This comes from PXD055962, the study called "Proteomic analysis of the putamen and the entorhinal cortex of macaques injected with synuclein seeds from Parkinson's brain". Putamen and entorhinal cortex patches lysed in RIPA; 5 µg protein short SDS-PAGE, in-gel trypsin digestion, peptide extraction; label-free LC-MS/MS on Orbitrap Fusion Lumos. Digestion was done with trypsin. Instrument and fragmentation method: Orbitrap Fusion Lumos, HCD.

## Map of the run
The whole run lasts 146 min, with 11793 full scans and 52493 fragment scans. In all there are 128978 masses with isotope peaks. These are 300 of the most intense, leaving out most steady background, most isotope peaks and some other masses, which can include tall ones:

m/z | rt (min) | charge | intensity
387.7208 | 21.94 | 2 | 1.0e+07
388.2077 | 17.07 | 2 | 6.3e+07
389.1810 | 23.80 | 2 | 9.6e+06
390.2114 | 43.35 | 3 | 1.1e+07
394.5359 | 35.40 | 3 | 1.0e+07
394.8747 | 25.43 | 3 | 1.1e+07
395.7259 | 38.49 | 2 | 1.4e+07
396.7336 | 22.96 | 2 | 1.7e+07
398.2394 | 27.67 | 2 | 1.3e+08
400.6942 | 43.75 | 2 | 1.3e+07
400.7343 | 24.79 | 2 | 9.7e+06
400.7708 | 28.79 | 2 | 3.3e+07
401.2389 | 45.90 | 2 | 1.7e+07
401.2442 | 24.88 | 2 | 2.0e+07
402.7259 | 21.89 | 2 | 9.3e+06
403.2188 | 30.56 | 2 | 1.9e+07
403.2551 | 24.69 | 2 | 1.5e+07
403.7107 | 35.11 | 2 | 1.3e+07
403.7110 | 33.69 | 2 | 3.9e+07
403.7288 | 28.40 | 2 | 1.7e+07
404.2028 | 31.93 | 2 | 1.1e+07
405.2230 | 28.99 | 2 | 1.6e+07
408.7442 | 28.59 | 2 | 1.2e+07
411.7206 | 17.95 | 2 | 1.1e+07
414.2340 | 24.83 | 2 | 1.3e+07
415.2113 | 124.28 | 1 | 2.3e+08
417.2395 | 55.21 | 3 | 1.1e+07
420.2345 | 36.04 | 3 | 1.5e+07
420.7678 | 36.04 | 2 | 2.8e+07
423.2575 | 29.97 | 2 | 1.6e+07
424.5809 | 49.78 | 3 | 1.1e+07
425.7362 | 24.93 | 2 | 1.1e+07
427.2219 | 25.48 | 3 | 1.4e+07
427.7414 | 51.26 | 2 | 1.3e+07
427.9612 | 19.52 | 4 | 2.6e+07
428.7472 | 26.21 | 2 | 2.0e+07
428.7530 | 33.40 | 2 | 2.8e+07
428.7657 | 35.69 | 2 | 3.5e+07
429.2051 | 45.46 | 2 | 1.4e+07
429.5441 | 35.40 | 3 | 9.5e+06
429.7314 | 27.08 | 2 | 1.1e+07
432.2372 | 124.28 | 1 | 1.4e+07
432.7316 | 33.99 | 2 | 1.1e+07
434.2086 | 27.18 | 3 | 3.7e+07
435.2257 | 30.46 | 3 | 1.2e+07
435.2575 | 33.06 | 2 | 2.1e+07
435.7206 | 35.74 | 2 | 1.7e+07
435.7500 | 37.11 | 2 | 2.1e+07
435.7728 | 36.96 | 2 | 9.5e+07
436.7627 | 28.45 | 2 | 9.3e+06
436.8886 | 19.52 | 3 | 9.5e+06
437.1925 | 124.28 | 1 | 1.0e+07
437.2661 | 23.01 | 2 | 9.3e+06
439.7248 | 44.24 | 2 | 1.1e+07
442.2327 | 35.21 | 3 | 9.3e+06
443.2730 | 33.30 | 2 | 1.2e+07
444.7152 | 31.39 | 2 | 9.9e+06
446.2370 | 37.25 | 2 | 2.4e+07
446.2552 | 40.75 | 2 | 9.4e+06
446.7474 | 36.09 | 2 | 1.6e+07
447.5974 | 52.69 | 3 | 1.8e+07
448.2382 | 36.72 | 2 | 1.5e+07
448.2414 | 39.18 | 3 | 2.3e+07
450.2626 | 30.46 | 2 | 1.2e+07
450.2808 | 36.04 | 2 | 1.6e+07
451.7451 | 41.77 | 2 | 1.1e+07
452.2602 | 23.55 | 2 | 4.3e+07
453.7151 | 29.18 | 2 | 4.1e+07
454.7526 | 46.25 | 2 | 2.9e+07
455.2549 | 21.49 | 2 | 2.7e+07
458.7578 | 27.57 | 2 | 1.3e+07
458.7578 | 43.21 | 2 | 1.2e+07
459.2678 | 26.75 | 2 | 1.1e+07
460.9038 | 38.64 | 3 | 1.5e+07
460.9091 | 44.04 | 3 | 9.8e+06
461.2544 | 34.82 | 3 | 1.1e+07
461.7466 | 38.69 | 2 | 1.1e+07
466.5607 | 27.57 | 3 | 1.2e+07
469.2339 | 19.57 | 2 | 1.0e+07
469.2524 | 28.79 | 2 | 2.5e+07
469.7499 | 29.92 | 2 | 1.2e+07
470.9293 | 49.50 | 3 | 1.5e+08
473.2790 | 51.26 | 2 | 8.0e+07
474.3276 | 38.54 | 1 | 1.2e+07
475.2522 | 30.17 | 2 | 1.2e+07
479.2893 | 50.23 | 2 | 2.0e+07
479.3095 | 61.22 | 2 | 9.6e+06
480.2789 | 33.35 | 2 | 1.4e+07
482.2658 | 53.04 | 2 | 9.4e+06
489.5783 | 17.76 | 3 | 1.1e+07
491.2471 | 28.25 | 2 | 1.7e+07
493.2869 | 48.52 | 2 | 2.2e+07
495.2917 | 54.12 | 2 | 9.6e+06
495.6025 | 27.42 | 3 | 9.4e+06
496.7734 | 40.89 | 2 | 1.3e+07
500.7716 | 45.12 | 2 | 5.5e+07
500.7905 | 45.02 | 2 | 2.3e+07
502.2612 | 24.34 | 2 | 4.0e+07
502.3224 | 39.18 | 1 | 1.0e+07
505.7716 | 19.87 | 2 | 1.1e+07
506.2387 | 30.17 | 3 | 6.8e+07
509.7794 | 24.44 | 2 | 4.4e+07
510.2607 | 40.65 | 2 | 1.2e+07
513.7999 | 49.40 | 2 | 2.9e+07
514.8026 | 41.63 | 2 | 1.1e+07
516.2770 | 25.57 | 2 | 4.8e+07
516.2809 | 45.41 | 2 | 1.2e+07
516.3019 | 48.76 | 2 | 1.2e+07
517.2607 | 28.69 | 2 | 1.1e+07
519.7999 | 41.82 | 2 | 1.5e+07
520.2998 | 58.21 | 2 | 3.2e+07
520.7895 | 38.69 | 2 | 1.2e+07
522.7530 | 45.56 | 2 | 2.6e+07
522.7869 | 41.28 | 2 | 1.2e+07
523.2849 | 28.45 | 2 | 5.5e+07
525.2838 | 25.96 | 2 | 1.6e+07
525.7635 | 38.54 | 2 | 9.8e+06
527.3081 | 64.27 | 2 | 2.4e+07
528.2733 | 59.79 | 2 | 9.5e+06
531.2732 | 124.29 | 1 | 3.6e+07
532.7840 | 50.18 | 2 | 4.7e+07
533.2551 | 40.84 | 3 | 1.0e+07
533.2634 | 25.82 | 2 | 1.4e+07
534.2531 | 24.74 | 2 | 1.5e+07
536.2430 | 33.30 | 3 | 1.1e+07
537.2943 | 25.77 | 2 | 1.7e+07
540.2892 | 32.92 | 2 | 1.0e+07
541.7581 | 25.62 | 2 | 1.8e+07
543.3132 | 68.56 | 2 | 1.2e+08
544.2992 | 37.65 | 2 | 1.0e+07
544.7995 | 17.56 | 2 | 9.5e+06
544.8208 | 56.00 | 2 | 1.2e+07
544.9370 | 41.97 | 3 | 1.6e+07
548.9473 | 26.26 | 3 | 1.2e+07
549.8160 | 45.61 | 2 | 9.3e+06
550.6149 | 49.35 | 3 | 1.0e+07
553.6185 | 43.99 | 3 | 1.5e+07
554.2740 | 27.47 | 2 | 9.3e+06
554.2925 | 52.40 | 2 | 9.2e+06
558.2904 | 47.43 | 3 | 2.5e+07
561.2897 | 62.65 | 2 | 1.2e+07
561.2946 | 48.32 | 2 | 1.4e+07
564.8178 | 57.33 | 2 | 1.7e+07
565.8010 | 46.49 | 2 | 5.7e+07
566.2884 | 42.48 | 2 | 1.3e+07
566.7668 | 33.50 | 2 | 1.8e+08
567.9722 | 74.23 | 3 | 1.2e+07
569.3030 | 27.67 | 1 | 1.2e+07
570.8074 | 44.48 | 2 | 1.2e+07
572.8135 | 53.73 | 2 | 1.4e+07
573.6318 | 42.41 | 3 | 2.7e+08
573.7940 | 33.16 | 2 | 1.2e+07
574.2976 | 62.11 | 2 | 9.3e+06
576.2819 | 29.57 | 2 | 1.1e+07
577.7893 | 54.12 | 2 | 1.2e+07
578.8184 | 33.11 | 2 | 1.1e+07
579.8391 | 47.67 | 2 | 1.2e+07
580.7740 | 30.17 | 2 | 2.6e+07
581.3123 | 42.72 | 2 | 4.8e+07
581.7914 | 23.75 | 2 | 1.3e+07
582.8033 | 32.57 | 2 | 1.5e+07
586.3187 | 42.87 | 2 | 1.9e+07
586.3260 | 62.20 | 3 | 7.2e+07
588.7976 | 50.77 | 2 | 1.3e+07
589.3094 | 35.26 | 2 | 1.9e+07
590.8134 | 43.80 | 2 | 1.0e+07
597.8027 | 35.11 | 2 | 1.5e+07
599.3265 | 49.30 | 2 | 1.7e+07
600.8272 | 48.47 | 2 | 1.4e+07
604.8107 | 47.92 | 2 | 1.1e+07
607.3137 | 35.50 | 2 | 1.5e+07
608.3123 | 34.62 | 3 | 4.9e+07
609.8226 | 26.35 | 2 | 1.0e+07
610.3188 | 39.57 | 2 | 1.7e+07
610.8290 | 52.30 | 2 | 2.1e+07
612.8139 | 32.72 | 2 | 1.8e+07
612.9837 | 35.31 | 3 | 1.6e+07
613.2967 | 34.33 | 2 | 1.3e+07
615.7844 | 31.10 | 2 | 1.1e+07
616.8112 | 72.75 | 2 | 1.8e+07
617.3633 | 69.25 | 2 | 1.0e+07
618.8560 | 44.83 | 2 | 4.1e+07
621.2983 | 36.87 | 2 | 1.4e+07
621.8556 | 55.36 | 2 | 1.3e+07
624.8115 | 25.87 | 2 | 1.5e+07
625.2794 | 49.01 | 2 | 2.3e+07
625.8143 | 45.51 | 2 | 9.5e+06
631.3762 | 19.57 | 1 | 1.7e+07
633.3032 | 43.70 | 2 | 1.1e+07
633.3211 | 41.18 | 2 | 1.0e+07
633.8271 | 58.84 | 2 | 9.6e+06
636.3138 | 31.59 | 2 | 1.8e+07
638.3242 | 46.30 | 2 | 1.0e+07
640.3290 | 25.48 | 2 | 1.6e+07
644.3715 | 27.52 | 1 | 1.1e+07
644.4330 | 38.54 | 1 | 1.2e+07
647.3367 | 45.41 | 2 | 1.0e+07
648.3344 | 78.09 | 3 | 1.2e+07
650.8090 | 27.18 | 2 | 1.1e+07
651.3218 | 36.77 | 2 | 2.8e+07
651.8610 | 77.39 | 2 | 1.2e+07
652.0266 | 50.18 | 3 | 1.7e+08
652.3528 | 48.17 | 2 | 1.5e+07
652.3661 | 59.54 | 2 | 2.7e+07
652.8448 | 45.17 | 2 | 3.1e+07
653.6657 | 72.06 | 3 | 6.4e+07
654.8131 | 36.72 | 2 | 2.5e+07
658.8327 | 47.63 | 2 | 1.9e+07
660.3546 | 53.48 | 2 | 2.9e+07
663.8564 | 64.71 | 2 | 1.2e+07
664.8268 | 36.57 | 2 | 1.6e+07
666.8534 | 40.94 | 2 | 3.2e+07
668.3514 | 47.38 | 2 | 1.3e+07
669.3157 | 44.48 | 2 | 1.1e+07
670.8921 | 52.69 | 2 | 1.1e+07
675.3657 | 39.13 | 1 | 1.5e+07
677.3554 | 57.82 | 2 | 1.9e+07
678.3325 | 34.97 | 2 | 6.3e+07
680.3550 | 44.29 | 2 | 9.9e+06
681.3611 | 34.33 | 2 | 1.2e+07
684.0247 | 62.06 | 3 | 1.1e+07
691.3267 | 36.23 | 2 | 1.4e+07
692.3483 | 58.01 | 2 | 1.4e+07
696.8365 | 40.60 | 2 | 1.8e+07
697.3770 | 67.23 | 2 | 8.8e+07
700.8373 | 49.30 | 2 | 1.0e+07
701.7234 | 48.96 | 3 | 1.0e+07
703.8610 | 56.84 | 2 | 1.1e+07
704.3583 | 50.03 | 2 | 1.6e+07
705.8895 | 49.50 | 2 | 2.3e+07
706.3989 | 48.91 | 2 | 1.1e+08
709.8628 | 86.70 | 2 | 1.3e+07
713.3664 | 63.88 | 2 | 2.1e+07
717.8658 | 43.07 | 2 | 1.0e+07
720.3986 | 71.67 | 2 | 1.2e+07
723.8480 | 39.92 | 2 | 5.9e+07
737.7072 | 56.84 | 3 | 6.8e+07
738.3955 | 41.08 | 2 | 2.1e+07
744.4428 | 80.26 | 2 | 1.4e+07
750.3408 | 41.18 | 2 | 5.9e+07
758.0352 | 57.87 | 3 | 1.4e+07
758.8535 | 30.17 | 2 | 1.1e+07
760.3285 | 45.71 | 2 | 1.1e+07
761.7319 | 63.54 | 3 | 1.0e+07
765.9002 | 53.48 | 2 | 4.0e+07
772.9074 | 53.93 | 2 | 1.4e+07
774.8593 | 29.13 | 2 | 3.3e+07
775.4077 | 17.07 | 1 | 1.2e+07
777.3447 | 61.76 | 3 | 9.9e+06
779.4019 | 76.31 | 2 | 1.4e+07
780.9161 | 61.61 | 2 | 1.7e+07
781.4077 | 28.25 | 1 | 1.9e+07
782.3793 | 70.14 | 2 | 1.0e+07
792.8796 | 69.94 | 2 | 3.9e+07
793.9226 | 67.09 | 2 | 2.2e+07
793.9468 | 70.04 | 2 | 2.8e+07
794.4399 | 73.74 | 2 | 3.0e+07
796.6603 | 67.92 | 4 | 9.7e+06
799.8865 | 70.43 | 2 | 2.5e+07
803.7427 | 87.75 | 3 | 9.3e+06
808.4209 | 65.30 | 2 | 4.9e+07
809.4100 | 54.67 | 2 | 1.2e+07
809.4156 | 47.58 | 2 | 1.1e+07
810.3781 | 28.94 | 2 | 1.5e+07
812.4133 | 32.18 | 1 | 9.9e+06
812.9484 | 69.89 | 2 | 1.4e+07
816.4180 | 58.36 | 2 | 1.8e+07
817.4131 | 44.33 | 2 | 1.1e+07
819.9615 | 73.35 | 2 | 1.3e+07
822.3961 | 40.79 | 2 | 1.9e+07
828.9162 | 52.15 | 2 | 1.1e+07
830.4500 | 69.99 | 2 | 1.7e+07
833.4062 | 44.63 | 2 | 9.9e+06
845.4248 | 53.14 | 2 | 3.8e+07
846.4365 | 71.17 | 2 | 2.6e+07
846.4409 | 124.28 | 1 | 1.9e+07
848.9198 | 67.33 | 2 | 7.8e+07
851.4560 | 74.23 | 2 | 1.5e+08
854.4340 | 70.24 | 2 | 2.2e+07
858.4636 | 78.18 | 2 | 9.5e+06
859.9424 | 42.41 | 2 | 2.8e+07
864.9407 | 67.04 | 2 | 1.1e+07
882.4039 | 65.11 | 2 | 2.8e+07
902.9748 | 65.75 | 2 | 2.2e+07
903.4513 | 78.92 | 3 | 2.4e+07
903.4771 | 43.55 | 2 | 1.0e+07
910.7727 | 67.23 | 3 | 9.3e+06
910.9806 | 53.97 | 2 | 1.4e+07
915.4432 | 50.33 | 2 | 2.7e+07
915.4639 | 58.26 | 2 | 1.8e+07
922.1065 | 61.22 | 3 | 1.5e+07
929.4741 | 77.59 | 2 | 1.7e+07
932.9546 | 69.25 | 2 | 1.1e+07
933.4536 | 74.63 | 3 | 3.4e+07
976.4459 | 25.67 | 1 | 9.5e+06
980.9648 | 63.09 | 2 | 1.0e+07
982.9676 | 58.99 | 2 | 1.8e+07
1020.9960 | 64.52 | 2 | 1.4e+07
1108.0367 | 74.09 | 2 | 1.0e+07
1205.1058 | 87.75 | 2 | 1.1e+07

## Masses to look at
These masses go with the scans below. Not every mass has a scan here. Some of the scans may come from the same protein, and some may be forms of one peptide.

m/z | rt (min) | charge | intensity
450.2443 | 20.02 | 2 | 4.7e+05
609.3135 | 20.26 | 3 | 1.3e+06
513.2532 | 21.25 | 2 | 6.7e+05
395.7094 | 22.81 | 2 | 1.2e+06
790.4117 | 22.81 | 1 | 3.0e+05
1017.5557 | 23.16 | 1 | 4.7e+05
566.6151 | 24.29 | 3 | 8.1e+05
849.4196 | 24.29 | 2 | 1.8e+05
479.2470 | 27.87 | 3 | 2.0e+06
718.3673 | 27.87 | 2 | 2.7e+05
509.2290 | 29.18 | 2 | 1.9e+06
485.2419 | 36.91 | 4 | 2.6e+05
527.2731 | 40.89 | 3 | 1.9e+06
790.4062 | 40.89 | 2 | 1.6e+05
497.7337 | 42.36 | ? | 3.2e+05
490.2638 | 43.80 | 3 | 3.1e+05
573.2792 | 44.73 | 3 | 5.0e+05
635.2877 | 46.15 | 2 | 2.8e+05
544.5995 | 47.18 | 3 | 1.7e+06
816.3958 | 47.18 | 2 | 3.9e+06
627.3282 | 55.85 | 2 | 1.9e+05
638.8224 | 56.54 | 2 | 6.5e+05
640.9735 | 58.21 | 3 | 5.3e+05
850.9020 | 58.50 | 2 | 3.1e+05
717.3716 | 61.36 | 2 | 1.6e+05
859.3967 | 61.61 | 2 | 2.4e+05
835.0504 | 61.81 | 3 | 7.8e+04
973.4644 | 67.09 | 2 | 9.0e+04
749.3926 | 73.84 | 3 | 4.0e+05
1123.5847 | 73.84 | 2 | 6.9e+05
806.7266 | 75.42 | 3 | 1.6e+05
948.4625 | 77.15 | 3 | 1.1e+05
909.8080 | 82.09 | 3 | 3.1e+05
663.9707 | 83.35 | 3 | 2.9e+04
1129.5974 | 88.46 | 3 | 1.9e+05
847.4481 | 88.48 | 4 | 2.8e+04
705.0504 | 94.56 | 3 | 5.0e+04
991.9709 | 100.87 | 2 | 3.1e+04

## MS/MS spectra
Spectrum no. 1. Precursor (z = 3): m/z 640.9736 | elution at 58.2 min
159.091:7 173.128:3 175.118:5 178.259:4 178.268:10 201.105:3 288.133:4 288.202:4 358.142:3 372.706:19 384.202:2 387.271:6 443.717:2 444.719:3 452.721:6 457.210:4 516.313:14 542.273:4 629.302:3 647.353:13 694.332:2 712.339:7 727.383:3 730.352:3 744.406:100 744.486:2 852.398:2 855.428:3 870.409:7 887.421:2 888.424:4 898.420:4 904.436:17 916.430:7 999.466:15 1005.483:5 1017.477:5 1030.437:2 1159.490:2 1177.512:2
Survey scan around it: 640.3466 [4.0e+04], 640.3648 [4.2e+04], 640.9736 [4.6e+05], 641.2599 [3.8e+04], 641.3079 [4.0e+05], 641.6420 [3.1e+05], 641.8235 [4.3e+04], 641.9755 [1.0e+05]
Annotated peaks:
175.118  y1+ +R
288.202  y2+ +L
387.271  y3+ +V
516.313  y4+ +E
647.353  y5+ +M
744.406  y6+ +P
372.706  y6++
904.436  y7+ +C[Carbamidomethyl]
452.721  y7++
1005.483  y8+ +T
542.273  b5+
629.302  b6+ +S
730.352  b7+ +T
916.430  b8+ +W
1017.477  b9+ +T
1177.512  b10+ +C[Carbamidomethyl]
727.383  y6-NH3+
443.717  y7-H2O++
288.133  b3-H2O+
712.339  b7-H2O+
898.420  b8-H2O+
999.466  b9-H2O+
1159.490  b10-H2O+
358.142  int(PME)
384.202  int(FVH)
457.210  int(PMEV)
159.091  Imm-W
Peptide candidates:
- GTFVHSTWTC[Carbamidomethyl]PMEVLR (99%)
Source protein: Guanine deaminase (GDA, A0A096P1R9, Papio anubis)

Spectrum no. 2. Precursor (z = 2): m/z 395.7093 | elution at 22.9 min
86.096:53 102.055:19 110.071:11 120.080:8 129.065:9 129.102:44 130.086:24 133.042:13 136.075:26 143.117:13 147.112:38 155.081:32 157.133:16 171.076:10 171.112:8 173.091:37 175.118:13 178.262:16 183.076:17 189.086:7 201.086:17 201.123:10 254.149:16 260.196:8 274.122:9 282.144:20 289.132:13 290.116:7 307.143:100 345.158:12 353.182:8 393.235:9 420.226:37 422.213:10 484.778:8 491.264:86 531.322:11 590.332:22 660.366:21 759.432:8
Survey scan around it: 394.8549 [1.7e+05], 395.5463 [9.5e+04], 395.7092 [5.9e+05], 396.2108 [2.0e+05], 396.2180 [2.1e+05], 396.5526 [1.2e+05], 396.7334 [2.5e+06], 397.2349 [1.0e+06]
Annotated peaks:
147.112  y1+ +K
307.143  y2+ +C[Carbamidomethyl]
420.226  y3+ +I
491.264  y4+ +A
590.332  y5+ +V
201.086  b2+ +EA
129.102  y1-H2O+
130.086  y1-NH3+
289.132  y2-H2O+
290.116  y2-NH3+
183.076  b2-H2O+
282.144  b3-H2O+
353.182  b4-H2O+
102.055  a1+
173.091  a2+
143.117  int(AV-CO)
171.112  int(AV)
274.122  int(IC[Carbamidomethyl])
345.158  int(AIC[Carbamidomethyl])
86.096  Imm-L/I
133.042  Imm-C(cam)
Peptide candidates:
- EAVAIC[Carbamidomethyl]K (99%)
Source protein: Protein kinase C (PRKCG, A0A0A0MVI8, Papio anubis)

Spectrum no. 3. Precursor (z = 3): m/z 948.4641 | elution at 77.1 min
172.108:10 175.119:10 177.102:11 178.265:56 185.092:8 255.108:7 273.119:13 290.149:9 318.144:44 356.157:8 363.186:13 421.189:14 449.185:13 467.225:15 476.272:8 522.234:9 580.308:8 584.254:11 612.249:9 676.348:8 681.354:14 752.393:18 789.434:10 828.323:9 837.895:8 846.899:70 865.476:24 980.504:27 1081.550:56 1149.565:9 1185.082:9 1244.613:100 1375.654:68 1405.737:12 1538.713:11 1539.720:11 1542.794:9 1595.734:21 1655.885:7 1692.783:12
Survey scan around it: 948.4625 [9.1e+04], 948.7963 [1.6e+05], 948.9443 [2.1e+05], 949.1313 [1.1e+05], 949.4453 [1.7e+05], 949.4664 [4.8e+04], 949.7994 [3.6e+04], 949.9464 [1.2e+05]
Annotated peaks:
363.186  y3+ +TDK
476.272  y4+ +I
676.348  y6+ +AE
789.434  y7+ +L
1405.737  y13+
1542.794  y14+ +H
1655.885  y15+ +L
1149.565  y20++
1185.082  y21++ +A
273.119  b3+ +NGT
255.108  b3-H2O+
356.157  b4-H2O+
Peptide candidates:
- NGTTTAC[Propionamide]YFGTLHTDSSLLLAEITDK (35%)
Source protein: Guanine deaminase (GDA, A0A096P1R9, Papio anubis), if the peptide is right

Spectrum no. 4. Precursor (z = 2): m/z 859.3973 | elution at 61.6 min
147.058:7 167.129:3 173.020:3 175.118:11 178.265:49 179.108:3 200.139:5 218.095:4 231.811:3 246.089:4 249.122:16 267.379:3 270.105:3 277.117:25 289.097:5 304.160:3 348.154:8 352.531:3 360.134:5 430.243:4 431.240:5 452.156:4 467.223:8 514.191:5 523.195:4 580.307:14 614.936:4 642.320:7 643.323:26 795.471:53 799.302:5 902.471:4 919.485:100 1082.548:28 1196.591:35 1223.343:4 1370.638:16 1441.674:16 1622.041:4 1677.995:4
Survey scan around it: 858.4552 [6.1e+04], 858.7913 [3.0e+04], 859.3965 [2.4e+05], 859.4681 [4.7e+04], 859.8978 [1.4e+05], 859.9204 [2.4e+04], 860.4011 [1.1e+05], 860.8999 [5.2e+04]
Annotated peaks:
175.118  y1+ +R
304.160  y2+ +E
467.223  y3+ +Y
580.307  y4+ +L
919.485  y7+ +PLE
1082.548  y8+ +Y
1196.591  y9+ +N
1370.638  y10+ +C[Propionamide]
1441.674  y11+ +A
277.117  b2+ +FE
348.154  b3+ +A
799.302  b6+ +C[Propionamide]NY
249.122  a2+
218.095  int(AC[Propionamide]-CO)
246.089  int(AC[Propionamide])
289.097  int(C[Propionamide]N)
360.134  int(AC[Propionamide]N)
452.156  int(C[Propionamide]NY)
523.195  int(AC[Propionamide]NY)
Peptide candidates:
- FEAC[Propionamide]NYPLELYER (90%)
Source protein: Protein kinase C (PRKCG, A0A0A0MVI8, Papio anubis)

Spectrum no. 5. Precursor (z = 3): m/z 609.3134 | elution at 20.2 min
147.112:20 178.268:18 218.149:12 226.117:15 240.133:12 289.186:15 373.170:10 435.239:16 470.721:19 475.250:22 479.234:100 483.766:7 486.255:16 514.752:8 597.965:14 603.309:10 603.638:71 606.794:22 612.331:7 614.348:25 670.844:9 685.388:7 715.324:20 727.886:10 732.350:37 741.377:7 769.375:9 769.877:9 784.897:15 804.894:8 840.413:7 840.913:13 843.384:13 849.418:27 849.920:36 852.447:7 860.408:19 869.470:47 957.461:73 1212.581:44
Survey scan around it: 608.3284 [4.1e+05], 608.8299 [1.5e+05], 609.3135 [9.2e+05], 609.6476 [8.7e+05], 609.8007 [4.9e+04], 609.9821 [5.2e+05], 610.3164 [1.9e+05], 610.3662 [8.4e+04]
Annotated peaks:
147.112  y1+ +K
218.149  y2+ +A
289.186  y3+ +A
475.250  y5+ +GE
732.350  y7+ +QE
860.408  y8+ +Q
957.461  y9+ +P
479.234  y9++
514.752  y10++ +A
1212.581  y12+ +PS
606.794  y12++
670.844  y13++ +K
784.897  y15++ +DL
849.418  y16++ +E
373.170  b3+ +KED
486.255  b4+ +L
614.348  b5+ +K
869.470  b8+ +PSA
435.239  b8++
483.766  b9++ +P
769.375  b14++
804.894  b15++ +A
840.413  b16++ +A
715.324  y7-NH3+
843.384  y8-NH3+
470.721  y9-NH3++
840.913  y16-NH3++
240.133  b2-H2O+
852.447  b8-NH3+
603.309  p-H2O+++
603.638  p-NH3+++
226.117  int(PQ)
769.877  b14++ M+1
849.920  y16++ M+1
Peptide candidates:
- KEDLKPSAPQQEGEAAK (99%)
Source protein: Gamma-synuclein (A0A096P4D2, Papio anubis)

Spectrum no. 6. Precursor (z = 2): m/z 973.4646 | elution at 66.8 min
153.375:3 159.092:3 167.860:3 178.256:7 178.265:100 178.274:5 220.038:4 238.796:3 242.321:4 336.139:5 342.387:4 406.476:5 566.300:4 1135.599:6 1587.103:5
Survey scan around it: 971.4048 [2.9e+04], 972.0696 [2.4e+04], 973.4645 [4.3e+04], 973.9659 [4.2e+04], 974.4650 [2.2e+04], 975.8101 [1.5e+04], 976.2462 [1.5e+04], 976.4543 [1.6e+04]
Annotated peaks:
1135.599  y11+
Peptide candidates:
- FSLSC[Carbamidomethyl]SETLM[Oxidation]GELGSIAK (60%)
Source protein: Guanine deaminase (GDA, A0A096P1R9, Papio anubis), if the peptide is right

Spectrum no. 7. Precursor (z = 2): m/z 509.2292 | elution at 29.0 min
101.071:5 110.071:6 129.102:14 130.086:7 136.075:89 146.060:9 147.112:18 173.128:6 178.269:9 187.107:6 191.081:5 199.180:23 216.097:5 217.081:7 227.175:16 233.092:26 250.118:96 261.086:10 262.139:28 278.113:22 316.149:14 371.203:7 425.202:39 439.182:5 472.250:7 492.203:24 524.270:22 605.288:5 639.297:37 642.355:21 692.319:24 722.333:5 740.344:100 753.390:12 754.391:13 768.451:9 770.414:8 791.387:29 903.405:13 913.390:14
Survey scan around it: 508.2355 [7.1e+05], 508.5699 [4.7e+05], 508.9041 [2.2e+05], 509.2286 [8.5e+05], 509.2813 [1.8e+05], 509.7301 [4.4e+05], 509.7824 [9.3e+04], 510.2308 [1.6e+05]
Annotated peaks:
147.112  y1+ +K
262.139  y2+ +D
425.202  y3+ +Y
524.270  y4+ +V
639.297  y5+ +D
740.344  y6+ +T
903.405  y7+ +Y
278.113  b2+ +NY
129.102  y1-H2O+
130.086  y1-NH3+
722.333  y6-H2O+
261.086  b2-NH3+
250.118  a2+
217.081  int(TD)
316.149  int(TDV)
136.075  Imm-Y
Peptide candidates:
- NYTDVYDK (99%)
Source protein: Guanine deaminase (GDA, A0A096P1R9, Papio anubis)

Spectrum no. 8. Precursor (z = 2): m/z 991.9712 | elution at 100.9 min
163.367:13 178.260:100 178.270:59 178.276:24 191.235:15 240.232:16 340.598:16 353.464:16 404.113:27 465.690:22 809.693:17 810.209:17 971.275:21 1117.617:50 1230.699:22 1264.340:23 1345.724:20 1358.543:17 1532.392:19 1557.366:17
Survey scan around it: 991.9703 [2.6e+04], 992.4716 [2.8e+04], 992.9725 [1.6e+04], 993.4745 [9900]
Annotated peaks:
1117.617  y10+
1230.699  y11+ +L
1345.724  y12+ +D
404.113  b3+ +[Acetyl]-MDD
Peptide candidates:
- [Acetyl]-MDDYADLSNTELTALLR (90%)
Source protein: Emerin (EMD, A9CB58, Papio anubis)

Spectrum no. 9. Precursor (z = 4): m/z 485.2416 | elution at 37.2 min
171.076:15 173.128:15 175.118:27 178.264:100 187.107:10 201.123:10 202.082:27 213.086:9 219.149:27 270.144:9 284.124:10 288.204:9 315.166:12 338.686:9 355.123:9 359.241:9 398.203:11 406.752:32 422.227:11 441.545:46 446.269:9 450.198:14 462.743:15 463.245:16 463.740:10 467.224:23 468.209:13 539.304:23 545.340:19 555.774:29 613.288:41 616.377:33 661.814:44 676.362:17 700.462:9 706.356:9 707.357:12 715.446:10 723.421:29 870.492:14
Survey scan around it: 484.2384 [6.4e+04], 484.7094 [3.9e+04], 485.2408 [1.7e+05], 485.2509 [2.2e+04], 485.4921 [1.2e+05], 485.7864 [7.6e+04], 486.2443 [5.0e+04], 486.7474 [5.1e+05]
Annotated peaks:
175.118  y1+ +R
539.304  y4+ +HQV
676.362  y5+ +H
338.686  y5++
462.743  y7++ +TF
555.774  y9++ +AD
613.288  y10++ +D
661.814  y11++ +P
441.545  y11+++
315.166  b3+ +QSV
398.203  b4-H2O+
284.124  int(PDA)
463.245  y7++ M+1
Peptide candidates:
- QSVTSLPDADTFHHQVR (99%)
Source protein: Emerin (EMD, A9CB58, Papio anubis)

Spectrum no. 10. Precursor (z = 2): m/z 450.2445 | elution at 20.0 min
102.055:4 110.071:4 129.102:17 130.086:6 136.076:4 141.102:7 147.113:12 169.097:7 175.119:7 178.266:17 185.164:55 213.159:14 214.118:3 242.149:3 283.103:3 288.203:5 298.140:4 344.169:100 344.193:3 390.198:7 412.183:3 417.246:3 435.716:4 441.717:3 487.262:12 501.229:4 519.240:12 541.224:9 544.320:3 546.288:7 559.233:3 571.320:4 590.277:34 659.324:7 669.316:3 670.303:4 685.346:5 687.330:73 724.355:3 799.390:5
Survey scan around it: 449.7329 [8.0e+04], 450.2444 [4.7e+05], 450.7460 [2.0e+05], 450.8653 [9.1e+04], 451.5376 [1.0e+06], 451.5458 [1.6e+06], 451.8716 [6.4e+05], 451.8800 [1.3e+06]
Annotated peaks: none made
Peptide candidates: unassigned

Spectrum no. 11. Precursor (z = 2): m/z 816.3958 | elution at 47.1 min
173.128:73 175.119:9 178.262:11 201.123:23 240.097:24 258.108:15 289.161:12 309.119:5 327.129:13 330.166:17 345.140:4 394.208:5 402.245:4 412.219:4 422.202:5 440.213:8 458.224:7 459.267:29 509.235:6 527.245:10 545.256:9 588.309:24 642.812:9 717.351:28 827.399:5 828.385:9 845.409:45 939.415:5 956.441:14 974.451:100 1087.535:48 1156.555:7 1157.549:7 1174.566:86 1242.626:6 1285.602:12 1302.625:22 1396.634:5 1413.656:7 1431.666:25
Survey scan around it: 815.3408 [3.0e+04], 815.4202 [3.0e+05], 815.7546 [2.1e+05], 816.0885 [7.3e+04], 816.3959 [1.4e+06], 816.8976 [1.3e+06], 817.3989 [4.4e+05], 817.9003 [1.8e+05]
Annotated peaks:
175.119  y1+ +R
289.161  y2+ +N
402.245  y3+ +L
459.267  y4+ +G
588.309  y5+ +E
717.351  y6+ +E
845.409  y7+ +Q
974.451  y8+ +E
1087.535  y9+ +I
1174.566  y10+ +S
1302.625  y11+ +Q
1431.666  y12+ +E
201.123  b2+ +SI
330.166  b3+ +E
458.224  b4+ +Q
545.256  b5+ +S
827.399  y7-H2O+
828.385  y7-NH3+
956.441  y8-H2O+
1156.555  y10-H2O+
1157.549  y10-NH3+
1285.602  y11-NH3+
642.812  y11-H2O++
1413.656  y12-H2O+
440.213  b4-H2O+
527.245  b5-H2O+
173.128  a2+
240.097  int(EQ-H2O)
258.108  int(EQ)
327.129  int(EQS-H2O)
345.140  int(EQS)
Peptide candidates:
- SIEQSIEQEEGLNR (99%)
Source protein: Syntaxin-1A (STX1A, A0A096MXE1, Papio anubis)

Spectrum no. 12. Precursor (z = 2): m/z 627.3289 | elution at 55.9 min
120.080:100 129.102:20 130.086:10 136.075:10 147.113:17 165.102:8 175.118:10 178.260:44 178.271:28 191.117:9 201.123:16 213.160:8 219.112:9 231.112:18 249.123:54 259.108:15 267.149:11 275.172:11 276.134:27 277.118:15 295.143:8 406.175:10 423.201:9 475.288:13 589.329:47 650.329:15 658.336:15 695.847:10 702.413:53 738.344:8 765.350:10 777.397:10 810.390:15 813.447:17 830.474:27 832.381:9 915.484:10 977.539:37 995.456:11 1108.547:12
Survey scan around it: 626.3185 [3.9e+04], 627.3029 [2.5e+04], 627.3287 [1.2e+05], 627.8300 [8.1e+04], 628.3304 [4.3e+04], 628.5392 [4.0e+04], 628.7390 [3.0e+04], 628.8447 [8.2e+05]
Annotated peaks:
147.113  y1+ +K
275.172  y2+ +Q
475.288  y4+ +SL
589.329  y5+ +N
702.413  y6+ +I
830.474  y7+ +Q
977.539  y8+ +F
277.118  b2+ +EF
129.102  y1-H2O+
130.086  y1-NH3+
813.447  y7-NH3+
259.108  b2-H2O+
406.175  b3-H2O+
249.123  a2+
201.123  int(SL)
267.149  int(FF-CO)
276.134  int(FQ)
295.143  int(FF)
423.201  int(FFQ)
120.080  Imm-F
Peptide candidates:
- EFFQINSLQK (99%)
Source protein: glutathione transferase (A0A2I3MAK1, Papio anubis)

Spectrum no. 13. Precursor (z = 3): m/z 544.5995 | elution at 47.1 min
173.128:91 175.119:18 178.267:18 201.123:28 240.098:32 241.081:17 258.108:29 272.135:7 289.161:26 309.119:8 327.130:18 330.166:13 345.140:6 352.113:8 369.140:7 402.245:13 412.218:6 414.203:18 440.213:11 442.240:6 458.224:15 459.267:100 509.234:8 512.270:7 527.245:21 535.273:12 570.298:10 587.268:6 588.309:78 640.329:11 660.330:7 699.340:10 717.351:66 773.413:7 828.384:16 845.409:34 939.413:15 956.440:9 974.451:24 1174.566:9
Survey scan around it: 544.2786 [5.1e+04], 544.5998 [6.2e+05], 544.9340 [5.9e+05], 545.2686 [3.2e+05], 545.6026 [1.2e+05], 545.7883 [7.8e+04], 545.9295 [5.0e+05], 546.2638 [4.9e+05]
The same neutral mass as scan 11, at another charge and at about the same time. The peaks in common include scan 11's y2+, y3+, y4+, y5+, y6+, y7+, y8+ and y10+.
Annotated peaks:
175.119  y1+ +R
289.161  y2+ +N
402.245  y3+ +L
459.267  y4+ +G
588.309  y5+ +E
717.351  y6+ +E
845.409  y7+ +Q
974.451  y8+ +E
1174.566  y10+ +SI
201.123  b2+ +SI
330.166  b3+ +E
458.224  b4+ +Q
272.135  y2-NH3+
442.240  y4-NH3+
570.298  y5-H2O+
699.340  y6-H2O+
828.384  y7-NH3+
414.203  y7-H2O++
956.440  y8-H2O+
440.213  b4-H2O+
527.245  b5-H2O+
640.329  b6-H2O+
173.128  a2+
240.098  int(EQ-H2O)
258.108  int(EQ)
327.130  int(EQS-H2O)
345.140  int(EQS)
Peptide candidates:
- SIEQSIEQEEGLNR (99%)
Source protein: Syntaxin-1A (STX1A, A0A096MXE1, Papio anubis)

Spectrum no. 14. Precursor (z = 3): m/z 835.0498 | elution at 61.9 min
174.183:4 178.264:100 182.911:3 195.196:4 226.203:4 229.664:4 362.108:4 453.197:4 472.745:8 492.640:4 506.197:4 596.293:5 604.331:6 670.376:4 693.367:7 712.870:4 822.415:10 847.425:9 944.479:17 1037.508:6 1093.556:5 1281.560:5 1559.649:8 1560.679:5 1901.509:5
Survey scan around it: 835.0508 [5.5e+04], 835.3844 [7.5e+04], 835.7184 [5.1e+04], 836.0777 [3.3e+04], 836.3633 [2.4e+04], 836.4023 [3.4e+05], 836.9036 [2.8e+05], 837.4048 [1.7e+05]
Annotated peaks:
604.331  y5+
847.425  y7+ +GW
944.479  y8+ +P
472.745  y8++
693.367  b5+
822.415  b6+ +E
1037.508  b8+ +SQ
1281.560  b10+ +ED
1559.649  b12+ +YD
Peptide candidates:
- FREFLESQEDYDPGWSLQEK (90%)
Source protein: ADP-ribosylation factor GTPase-activating protein 1 (ARFGAP1, A0A2I3MLM4, Papio anubis)

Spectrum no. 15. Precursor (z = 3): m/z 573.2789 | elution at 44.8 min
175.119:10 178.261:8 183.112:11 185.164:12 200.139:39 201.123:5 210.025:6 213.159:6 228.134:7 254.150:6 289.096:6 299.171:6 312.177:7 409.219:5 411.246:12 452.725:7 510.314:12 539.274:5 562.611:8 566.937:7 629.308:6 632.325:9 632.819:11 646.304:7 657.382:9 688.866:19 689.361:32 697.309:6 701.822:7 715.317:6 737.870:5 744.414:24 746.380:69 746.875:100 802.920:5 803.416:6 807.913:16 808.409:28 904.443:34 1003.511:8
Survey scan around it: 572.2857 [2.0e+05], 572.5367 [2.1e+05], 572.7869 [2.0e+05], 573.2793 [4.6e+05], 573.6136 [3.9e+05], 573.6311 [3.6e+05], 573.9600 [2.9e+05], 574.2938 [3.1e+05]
Annotated peaks:
175.119  y1+ +R
312.177  y2+ +H
411.246  y3+ +V
510.314  y4+ +V
657.382  y5+ +F
744.414  y6+ +S
904.443  y7+ +C[Carbamidomethyl]
452.725  y7++
1003.511  y8+ +V
646.304  y10++ +C[Carbamidomethyl]Q
299.171  b3+ +QGL
715.317  b6+ +QC[Carbamidomethyl]Q
701.822  y11-NH3++
409.219  b4-H2O+
697.309  b6-H2O+
Peptide candidates:
- QGLQC[Carbamidomethyl]QVC[Carbamidomethyl]SFVVHR (99%)
Source protein: Protein kinase C (PRKCG, A0A0A0MVI8, Papio anubis)

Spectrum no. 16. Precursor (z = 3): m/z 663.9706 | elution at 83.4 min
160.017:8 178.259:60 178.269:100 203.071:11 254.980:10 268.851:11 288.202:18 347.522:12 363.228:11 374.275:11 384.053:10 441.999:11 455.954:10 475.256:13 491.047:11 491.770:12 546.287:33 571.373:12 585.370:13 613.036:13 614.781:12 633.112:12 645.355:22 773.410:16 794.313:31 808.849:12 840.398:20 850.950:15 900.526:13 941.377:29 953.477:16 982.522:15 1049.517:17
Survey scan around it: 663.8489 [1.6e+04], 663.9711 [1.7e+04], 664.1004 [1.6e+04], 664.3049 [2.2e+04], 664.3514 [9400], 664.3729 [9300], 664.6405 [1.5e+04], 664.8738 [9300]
Annotated peaks:
288.202  y2+ +IR
546.287  y4+ +EE
645.355  y5+ +V
773.410  y6+ +Q
1049.517  y8+ +FE
794.313  b6+
941.377  b7+ +F
Peptide candidates:
- DRFMDEFFEQVEEIR (90%)
Source protein: Syntaxin-1A (STX1A, A0A096MXE1, Papio anubis)

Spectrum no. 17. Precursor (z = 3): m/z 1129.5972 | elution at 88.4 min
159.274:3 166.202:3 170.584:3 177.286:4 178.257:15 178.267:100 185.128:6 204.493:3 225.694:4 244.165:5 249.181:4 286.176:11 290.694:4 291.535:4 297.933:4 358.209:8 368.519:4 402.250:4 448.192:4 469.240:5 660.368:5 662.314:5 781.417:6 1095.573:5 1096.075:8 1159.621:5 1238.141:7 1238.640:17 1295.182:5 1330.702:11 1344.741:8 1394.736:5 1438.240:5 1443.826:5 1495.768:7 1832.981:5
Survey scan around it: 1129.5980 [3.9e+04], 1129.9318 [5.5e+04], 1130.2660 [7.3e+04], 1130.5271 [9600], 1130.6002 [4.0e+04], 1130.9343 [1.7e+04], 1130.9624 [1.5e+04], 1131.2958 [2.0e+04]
Annotated peaks:
244.165  y2+ +PK
358.209  y3+ +N
1159.621  y10+
1344.741  y12+ +GK
1443.826  y13+ +V
1095.573  y20++
1238.141  y23++ +GLD
185.128  b2+ +LA
286.176  b3+ +T
781.417  b9-H2O+
1096.075  y20++ M+1
1238.640  y23++ M+1
Peptide candidates:
- LATLGGSQALGLDGEIGNFEVGKEFDALLINPK (90%)
Source protein: Guanine deaminase (GDA, A0A096P1R9, Papio anubis)

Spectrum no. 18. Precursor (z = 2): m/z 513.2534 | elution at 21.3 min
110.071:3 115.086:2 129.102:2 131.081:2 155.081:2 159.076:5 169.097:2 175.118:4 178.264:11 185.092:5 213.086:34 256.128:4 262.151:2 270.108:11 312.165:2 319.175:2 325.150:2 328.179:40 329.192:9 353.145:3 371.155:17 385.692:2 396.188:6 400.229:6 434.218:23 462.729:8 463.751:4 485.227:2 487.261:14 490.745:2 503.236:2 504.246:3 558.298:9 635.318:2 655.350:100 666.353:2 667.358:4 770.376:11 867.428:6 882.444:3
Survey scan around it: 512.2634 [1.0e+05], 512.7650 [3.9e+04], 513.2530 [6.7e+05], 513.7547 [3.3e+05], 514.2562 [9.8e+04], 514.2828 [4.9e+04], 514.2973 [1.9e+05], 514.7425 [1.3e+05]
Annotated peaks:
175.118  y1+ +R
329.192  y3+ +PG
400.229  y4+ +A
487.261  y5+ +S
558.298  y6+ +A
655.350  y7+ +P
328.179  y7++
770.376  y8+ +D
385.692  y8++
867.428  y9+ +P
434.218  y9++
462.729  y10++ +G
159.076  b2+ +TG
256.128  b3+ +P
371.155  b4+ +D
312.165  y3-NH3+
319.175  y7-H2O++
353.145  b4-H2O+
131.081  a2+
504.246  p-H2O++
155.081  int(GP)
169.097  int(PA)
185.092  int(PD-CO)
213.086  int(PD)
270.108  int(GPD)
Peptide candidates:
- TGPDPASAPGR (99%)
Source protein: Rabphilin-3A (RPH3A, A0A096MUB6, Papio anubis)

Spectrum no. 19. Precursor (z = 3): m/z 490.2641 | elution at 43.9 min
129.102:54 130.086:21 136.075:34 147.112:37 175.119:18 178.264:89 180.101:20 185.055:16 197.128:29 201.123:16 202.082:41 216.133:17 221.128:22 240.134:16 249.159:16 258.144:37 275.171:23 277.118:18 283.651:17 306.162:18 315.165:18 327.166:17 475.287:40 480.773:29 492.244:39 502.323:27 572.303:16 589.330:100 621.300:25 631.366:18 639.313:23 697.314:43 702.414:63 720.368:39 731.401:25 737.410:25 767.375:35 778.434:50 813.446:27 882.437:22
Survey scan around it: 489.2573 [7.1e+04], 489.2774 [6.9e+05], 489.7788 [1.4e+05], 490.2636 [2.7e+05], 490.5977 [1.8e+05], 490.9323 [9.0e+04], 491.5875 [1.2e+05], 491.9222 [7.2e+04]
Against scan 12, the neutral mass is about 215.13 Da heavier. The peaks in common include scan 12's y1+, y2+, y4+, y5+ and y6+. Moved by the same mass: scan 12's b2+ to 492.244 (b4+ here).
Annotated peaks:
147.112  y1+ +K
275.171  y2+ +Q
475.287  y4+ +SL
589.330  y5+ +N
702.414  y6+ +I
216.133  b2+ +SK
492.244  b4+ +EF
639.313  b5+ +F
767.375  b6+ +Q
129.102  y1-H2O+
130.086  y1-NH3+
258.144  y2-NH3+
572.303  y5-NH3+
813.446  y7-NH3+
327.166  b3-H2O+
621.300  b5-H2O+
201.123  int(SL)
202.082  int(NS)
277.118  int(EF)
315.165  int(INS)
Peptide candidates:
- SKEFFQINSLQK (99%)
Source protein: glutathione transferase (A0A2I3MAK1, Papio anubis)

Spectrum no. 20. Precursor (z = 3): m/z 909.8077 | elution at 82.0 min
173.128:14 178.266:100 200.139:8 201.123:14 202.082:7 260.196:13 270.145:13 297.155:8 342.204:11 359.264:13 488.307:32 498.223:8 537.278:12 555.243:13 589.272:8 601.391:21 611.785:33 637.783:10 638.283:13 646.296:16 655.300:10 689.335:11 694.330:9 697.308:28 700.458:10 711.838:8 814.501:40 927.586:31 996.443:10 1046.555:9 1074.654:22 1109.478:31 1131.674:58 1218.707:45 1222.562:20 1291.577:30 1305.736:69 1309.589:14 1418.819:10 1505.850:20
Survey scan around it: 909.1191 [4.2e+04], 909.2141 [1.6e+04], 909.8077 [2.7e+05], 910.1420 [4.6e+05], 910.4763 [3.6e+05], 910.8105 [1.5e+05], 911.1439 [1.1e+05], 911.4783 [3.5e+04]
Annotated peaks:
260.196  y2+ +LK
359.264  y3+ +V
488.307  y4+ +E
601.391  y5+ +L
700.458  y6+ +V
814.501  y7+ +N
927.586  y8+ +L
1074.654  y9+ +F
1131.674  y10+ +G
1218.707  y11+ +S
1305.736  y12+ +S
1418.819  y13+ +L
1505.850  y14+ +S
537.278  b6+
697.308  b7+ +C[Carbamidomethyl]
498.223  b10++ +PNS
1109.478  b11+ +N
555.243  b11++
1222.562  b12+ +L
611.785  b12++
1309.589  b13+ +S
655.300  b13++
711.838  b14++ +L
1291.577  b13-H2O+
646.296  b13-H2O++
173.128  int(SI-CO)
201.123  int(SI)
202.082  int(NS)
342.204  int(VLE)
Peptide candidates:
- GASIAHC[Carbamidomethyl]PNSNLSLSSGFLNVLEVLK (99%)
Source protein: Guanine deaminase (GDA, A0A096P1R9, Papio anubis)

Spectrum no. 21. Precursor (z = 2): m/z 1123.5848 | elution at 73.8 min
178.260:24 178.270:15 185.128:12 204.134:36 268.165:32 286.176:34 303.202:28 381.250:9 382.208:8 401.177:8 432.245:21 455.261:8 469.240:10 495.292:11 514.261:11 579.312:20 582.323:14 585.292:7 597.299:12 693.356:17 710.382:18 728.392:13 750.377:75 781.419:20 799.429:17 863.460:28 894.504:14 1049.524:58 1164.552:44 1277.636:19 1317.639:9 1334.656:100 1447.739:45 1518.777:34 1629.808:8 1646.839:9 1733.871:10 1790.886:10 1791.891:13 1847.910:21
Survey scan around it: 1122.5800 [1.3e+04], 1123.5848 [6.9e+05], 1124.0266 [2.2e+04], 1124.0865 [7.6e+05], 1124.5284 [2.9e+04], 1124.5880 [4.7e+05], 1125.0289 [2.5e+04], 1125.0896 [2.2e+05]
Compared with scan 17, the neutral mass is about 1140.61 Da lighter. Recurring here: that scan's b2+ and b3+. Shifted by that mass: scan 17's y13+ to 303.202 (y3+ here).
Annotated peaks:
204.134  y2+ +GK
303.202  y3+ +V
432.245  y4+ +E
579.312  y5+ +F
693.356  y6+ +N
750.377  y7+ +G
863.460  y8+ +I
1049.524  y10+ +GE
1164.552  y11+ +D
1277.636  y12+ +L
1334.656  y13+ +G
1447.739  y14+ +L
1518.777  y15+ +A
1646.839  y16+ +Q
1733.871  y17+ +S
1790.886  y18+ +G
1847.910  y19+ +G
185.128  b2+ +LA
286.176  b3+ +T
728.392  b8+
799.429  b9+ +A
1317.639  y13-NH3+
1629.808  y16-NH3+
268.165  b3-H2O+
381.250  b4-H2O+
495.292  b6-H2O+
582.323  b7-H2O+
710.382  b8-H2O+
781.419  b9-H2O+
894.504  b10-H2O+
1791.891  y18+ M+1
Peptide candidates:
- LATLGGSQALGLDGEIGNFEVGK (99%)
Source protein: Guanine deaminase (GDA, A0A096P1R9, Papio anubis)

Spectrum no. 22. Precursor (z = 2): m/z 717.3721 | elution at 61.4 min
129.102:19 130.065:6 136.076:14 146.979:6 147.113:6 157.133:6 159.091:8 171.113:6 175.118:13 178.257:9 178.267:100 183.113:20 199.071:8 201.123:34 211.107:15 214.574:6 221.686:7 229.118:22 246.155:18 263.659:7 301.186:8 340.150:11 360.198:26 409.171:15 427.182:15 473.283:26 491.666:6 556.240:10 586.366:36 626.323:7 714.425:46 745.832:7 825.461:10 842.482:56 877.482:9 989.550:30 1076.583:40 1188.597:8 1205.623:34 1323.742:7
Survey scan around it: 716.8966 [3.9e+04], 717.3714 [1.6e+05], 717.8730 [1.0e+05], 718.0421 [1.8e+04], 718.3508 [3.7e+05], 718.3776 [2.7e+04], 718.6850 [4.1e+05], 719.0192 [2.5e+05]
Annotated peaks:
175.118  y1+ +R
246.155  y2+ +A
360.198  y3+ +N
473.283  y4+ +L
586.366  y5+ +L
714.425  y6+ +Q
842.482  y7+ +Q
989.550  y8+ +F
1076.583  y9+ +S
1205.623  y10+ +E
229.118  b2+ +EV
1188.597  b10+
825.461  y7-NH3+
211.107  b2-H2O+
340.150  b3-H2O+
427.182  b4-H2O+
201.123  a2+
Peptide candidates:
- EVESFQQLLNAR (99%)
Source protein: Vacuolar protein sorting-associated protein 52 homolog (VPS52, A0A096NHH0, Papio anubis)

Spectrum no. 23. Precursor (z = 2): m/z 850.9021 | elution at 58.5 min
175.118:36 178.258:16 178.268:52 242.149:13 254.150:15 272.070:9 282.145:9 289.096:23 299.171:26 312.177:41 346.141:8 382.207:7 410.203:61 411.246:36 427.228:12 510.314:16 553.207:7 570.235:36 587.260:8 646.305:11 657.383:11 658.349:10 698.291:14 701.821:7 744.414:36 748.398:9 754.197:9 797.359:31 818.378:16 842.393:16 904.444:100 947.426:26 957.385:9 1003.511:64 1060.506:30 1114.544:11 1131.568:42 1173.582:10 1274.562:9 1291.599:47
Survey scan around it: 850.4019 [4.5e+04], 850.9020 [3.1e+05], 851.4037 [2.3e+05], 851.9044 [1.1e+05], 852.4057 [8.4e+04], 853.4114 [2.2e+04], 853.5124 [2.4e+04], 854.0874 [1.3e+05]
Against scan 15, the neutral mass is about 17.03 Da lighter. The peaks in common include that scan's y2+, y3+, y4+, y5+, y6+, y7+, y8+ and y10++. Shifted by that mass: scan 15's b3+ to 282.145, b6+ to 698.291.
Annotated peaks:
175.118  y1+ +R
312.177  y2+ +H
411.246  y3+ +V
510.314  y4+ +V
657.383  y5+ +F
744.414  y6+ +S
904.444  y7+ +C[Carbamidomethyl]
1003.511  y8+ +V
1131.568  y9+ +Q
1291.599  y10+ +C[Carbamidomethyl]
646.305  y10++
282.145  b3+ +[Gln->pyro-Glu]-QGL
410.203  b4+ +Q
570.235  b5+ +C[Carbamidomethyl]
698.291  b6+ +Q
797.359  b7+ +V
957.385  b8+ +C[Carbamidomethyl]
1114.544  y9-NH3+
701.821  y11-NH3++
553.207  b5-NH3+
254.150  a3+
382.207  a4+
842.393  p-NH3++
242.149  int(LQ)
289.096  int(QC[Carbamidomethyl])
299.171  int(GLQ)
Peptide candidates:
- [Gln->pyro-Glu]-QGLQC[Carbamidomethyl]QVC[Carbamidomethyl]SFVVHR (99%)
Source protein: Protein kinase C (PRKCG, A0A0A0MVI8, Papio anubis)

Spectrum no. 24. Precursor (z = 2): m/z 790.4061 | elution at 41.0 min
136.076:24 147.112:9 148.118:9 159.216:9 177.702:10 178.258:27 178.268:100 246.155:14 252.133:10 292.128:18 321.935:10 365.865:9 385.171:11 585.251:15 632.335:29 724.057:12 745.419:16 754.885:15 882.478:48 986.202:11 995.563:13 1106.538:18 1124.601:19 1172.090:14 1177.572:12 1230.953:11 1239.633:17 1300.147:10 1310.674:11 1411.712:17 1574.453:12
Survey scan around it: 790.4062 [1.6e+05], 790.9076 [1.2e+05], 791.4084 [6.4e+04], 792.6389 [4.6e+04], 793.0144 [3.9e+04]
Annotated peaks:
246.155  y2+ +AR
632.335  y6+
745.419  y7+ +I
882.478  y8+ +H
995.563  y9+ +I
1124.601  y10+ +E
1239.633  y11+ +D
1310.674  y12+ +A
1411.712  y13+ +T
754.885  y14++ +P
585.251  b6+
252.133  b3-H2O+
385.171  int(PTAD)
Peptide candidates:
- APTADEIHITVGEAR (99%)
Source protein: Protein kinase C (PRKCG, A0A0A0MVI8, Papio anubis)

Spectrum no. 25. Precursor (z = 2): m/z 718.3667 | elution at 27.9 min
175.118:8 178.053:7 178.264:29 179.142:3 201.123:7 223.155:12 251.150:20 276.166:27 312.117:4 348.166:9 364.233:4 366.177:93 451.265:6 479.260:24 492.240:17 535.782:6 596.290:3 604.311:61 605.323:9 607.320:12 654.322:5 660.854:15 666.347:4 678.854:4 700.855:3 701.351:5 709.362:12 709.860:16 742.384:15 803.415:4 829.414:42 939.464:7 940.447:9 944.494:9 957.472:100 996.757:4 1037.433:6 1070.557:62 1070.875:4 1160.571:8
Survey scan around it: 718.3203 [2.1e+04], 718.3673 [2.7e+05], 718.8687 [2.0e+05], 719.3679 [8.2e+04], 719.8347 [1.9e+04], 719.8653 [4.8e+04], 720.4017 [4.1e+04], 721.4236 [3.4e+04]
Annotated peaks:
175.118  y1+ +R
276.166  y2+ +T
492.240  y4+ +SE
605.323  y5+ +I
742.384  y6+ +H
829.414  y7+ +S
957.472  y8+ +Q
1070.557  y9+ +I
535.782  y9++
604.311  y10++ +H
660.854  y11++ +L
366.177  b3+ +DLH
479.260  b4+ +I
607.320  b5+ +Q
944.494  b8+ +SHI
1160.571  b10+ +SE
939.464  y8-H2O+
940.447  y8-NH3+
348.166  b3-H2O+
201.123  a2+
451.265  a4+
709.362  p-H2O++
709.860  p-NH3++
223.155  int(LH-CO)
251.150  int(LH)
364.233  int(LHI)
Peptide candidates:
- DLHIQSHISETR (99%)
Source protein: Guanine deaminase (GDA, A0A096P1R9, Papio anubis)

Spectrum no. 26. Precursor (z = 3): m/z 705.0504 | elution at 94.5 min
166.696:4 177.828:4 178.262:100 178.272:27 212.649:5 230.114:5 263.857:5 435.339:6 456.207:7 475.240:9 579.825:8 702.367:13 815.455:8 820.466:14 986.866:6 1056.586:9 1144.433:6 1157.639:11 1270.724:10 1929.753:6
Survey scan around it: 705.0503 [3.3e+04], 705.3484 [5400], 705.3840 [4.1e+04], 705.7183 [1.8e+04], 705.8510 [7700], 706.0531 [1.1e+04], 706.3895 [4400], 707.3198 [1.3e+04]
Annotated peaks:
475.240  y3+ +YHR
702.367  y5+ +QV
815.455  y6+ +I
1056.586  y8+ +QL
1157.639  y9+ +T
1270.724  y10+ +L
820.466  y14++
456.207  b5-H2O+
Peptide candidates:
- N[Deamidated]GTSIIQGALTQLIQVYHR (90%)
Source protein: Vacuolar protein sorting-associated protein 52 homolog (VPS52, A0A096NHH0, Papio anubis)

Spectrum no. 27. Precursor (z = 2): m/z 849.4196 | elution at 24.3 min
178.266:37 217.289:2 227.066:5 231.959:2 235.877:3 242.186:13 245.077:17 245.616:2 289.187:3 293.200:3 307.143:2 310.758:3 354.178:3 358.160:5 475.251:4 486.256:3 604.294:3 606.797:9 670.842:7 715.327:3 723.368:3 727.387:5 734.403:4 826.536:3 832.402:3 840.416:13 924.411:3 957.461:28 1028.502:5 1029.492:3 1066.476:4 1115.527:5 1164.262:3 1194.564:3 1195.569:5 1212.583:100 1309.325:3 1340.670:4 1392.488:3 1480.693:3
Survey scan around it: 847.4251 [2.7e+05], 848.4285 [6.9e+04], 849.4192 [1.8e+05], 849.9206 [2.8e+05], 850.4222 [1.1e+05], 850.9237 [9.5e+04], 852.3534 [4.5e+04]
Compared with scan 5, the neutral mass is about 128.09 Da lighter. The peaks in common include that scan's y3+, y5+, y9+, y12+, y12++ and y13++. Shifted by that mass: scan 5's b3+ to 245.077 (b2+ here), b4+ to 358.160 (b3+ here), b5+ to 486.256 (b4+ here).
Annotated peaks:
289.187  y3+ +AAK
475.251  y5+ +GE
604.294  y6+ +E
957.461  y9+ +PQQ
1028.502  y10+ +A
1115.527  y11+ +S
1212.583  y12+ +P
606.797  y12++
1340.670  y13+ +K
670.842  y13++
727.387  y14++ +L
245.077  b2+ +ED
358.160  b3+ +L
486.256  b4+ +K
1480.693  b14+
715.327  y7-NH3+
1194.564  y12-H2O+
1195.569  y12-NH3+
227.066  b2-H2O+
723.368  b7-H2O+
840.416  p-H2O++
242.186  int(LK)
354.178  int(PQQ)
Peptide candidates:
- EDLKPSAPQQEGEAAK (99%)
Source protein: Gamma-synuclein (A0A096P4D2, Papio anubis)

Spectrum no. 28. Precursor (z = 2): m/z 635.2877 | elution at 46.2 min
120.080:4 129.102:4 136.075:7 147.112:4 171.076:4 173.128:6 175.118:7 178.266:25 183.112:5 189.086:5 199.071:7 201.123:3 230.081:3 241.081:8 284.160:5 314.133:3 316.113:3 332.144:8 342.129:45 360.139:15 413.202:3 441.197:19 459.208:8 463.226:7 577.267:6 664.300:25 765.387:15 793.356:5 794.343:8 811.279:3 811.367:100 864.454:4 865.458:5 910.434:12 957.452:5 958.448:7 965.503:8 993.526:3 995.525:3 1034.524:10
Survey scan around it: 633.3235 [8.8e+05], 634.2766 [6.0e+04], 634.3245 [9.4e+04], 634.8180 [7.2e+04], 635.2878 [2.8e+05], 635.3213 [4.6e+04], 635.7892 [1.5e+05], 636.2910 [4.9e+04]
Annotated peaks:
175.118  y1+ +R
463.226  y4+ +SSN
577.267  y5+ +N
664.300  y6+ +S
811.367  y7+ +F
910.434  y8+ +V
360.139  b3+ +[Acetyl]-TDT
459.208  b4+ +V
793.356  y7-H2O+
794.343  y7-NH3+
241.081  b2-H2O+
342.129  b3-H2O+
441.197  b4-H2O+
332.144  a3+
173.128  int(TV-CO)
183.112  int(TV-H2O)
201.123  int(TV)
120.080  Imm-F
Peptide candidates:
- [Acetyl]-TDTVFSNSSNR (99%)
Source protein: Rabphilin-3A (RPH3A, A0A096MUB6, Papio anubis)

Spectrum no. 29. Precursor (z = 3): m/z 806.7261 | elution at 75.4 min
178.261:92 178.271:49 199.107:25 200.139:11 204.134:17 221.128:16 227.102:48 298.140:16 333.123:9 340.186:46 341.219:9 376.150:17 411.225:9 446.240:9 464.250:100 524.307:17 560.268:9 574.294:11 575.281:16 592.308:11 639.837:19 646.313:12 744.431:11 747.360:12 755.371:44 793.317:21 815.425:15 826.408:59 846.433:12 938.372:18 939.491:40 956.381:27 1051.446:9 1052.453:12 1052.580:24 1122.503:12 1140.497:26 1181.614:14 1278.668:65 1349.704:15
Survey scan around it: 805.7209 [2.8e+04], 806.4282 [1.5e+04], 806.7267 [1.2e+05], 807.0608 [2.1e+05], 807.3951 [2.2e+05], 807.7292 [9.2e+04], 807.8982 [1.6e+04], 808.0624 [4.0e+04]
Annotated peaks: none made
Peptide candidates: unassigned

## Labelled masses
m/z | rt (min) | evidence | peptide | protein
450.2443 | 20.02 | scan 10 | unknown | -
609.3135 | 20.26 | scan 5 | KEDLKPSAPQQEGEAAK | Gamma-synuclein (A0A096P4D2)
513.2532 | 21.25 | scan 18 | TGPDPASAPGR | RPH3A
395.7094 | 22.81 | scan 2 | EAVAIC[Carbamidomethyl]K | PRKCG
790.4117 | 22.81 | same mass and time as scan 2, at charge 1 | EAVAIC[Carbamidomethyl]K | PRKCG
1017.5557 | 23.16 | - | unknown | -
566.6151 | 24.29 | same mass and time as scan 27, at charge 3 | EDLKPSAPQQEGEAAK | Gamma-synuclein (A0A096P4D2)
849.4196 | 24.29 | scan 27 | EDLKPSAPQQEGEAAK | Gamma-synuclein (A0A096P4D2)
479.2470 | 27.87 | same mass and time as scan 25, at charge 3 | DLHIQSHISETR | GDA
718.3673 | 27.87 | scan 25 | DLHIQSHISETR | GDA
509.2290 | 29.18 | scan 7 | NYTDVYDK | GDA
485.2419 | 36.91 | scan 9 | QSVTSLPDADTFHHQVR | EMD
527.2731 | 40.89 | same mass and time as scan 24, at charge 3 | APTADEIHITVGEAR | PRKCG
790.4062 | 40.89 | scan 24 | APTADEIHITVGEAR | PRKCG
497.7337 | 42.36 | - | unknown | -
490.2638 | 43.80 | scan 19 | SKEFFQINSLQK | glutathione transferase (A0A2I3MAK1)
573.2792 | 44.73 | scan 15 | QGLQC[Carbamidomethyl]QVC[Carbamidomethyl]SFVVHR | PRKCG
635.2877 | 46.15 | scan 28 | [Acetyl]-TDTVFSNSSNR | RPH3A
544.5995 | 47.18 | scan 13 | SIEQSIEQEEGLNR | STX1A
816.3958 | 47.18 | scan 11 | SIEQSIEQEEGLNR | STX1A
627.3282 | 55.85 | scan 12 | EFFQINSLQK | glutathione transferase (A0A2I3MAK1)
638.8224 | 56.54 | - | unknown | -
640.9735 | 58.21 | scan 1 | GTFVHSTWTC[Carbamidomethyl]PMEVLR | GDA
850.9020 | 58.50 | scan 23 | [Gln->pyro-Glu]-QGLQC[Carbamidomethyl]QVC[Carbamidomethyl]SFVVHR | PRKCG
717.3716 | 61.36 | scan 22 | EVESFQQLLNAR | VPS52
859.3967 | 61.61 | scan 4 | FEAC[Propionamide]NYPLELYER | PRKCG
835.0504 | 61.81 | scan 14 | FREFLESQEDYDPGWSLQEK | ARFGAP1
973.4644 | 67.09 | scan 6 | FSLSC[Carbamidomethyl]SETLM[Oxidation]GELGSIAK (uncertain) | GDA, if the peptide is right
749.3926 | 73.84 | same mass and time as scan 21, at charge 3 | LATLGGSQALGLDGEIGNFEVGK | GDA
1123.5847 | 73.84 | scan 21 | LATLGGSQALGLDGEIGNFEVGK | GDA
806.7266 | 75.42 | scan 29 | unknown | -
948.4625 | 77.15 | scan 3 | NGTTTAC[Propionamide]YFGTLHTDSSLLLAEITDK (only a guess) | GDA, if the peptide is right
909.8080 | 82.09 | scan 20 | GASIAHC[Carbamidomethyl]PNSNLSLSSGFLNVLEVLK | GDA
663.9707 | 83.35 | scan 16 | DRFMDEFFEQVEEIR | STX1A
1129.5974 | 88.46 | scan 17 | LATLGGSQALGLDGEIGNFEVGKEFDALLINPK | GDA
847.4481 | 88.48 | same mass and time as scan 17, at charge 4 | LATLGGSQALGLDGEIGNFEVGKEFDALLINPK | GDA
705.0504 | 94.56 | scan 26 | N[Deamidated]GTSIIQGALTQLIQVYHR | VPS52
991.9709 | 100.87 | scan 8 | [Acetyl]-MDDYADLSNTELTALLR | EMD

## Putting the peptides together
- Scans 1, 7, 17, 20, 21 and 25: 6 peptides of Guanine deaminase (GDA, A0A096P1R9, Papio anubis). These scans cover residues 15-30, 234-245, 260-267, 295-320 and 371-403 of its 472 residues. Scans 3 and 6 may belong here too.
- Scans 2, 4, 15, 23 and 24: 4 peptides of Protein kinase C (PRKCG, A0A0A0MVI8, Papio anubis). These scans cover residues 62-75, 167-181, 302-314 and 581-587 of its 697 residues.
- Scans 5 and 27: 2 peptides of Gamma-synuclein (A0A096P4D2, Papio anubis). These scans cover residues 97-113 of its 127 residues.
- Scans 8 and 9: 2 peptides of Emerin (EMD, A9CB58, Papio anubis). These scans cover residues 1-17 and 119-135 of its 258 residues.
- Scans 11, 13 and 16: 2 peptides of Syntaxin-1A (STX1A, A0A096MXE1, Papio anubis). These scans cover residues 27-41 and 95-108 of its 288 residues.
- Scans 12 and 19: 2 peptides of glutathione transferase (A0A2I3MAK1, Papio anubis). These scans cover residues 42-53 of its 244 residues.
- Scans 18 and 28: 2 peptides of Rabphilin-3A (RPH3A, A0A096MUB6, Papio anubis). These scans cover residues 2-12 and 216-226 of its 694 residues.
- Scans 22 and 26: 2 peptides of Vacuolar protein sorting-associated protein 52 homolog (VPS52, A0A096NHH0, Papio anubis). These scans cover residues 585-596 and 669-687 of its 723 residues.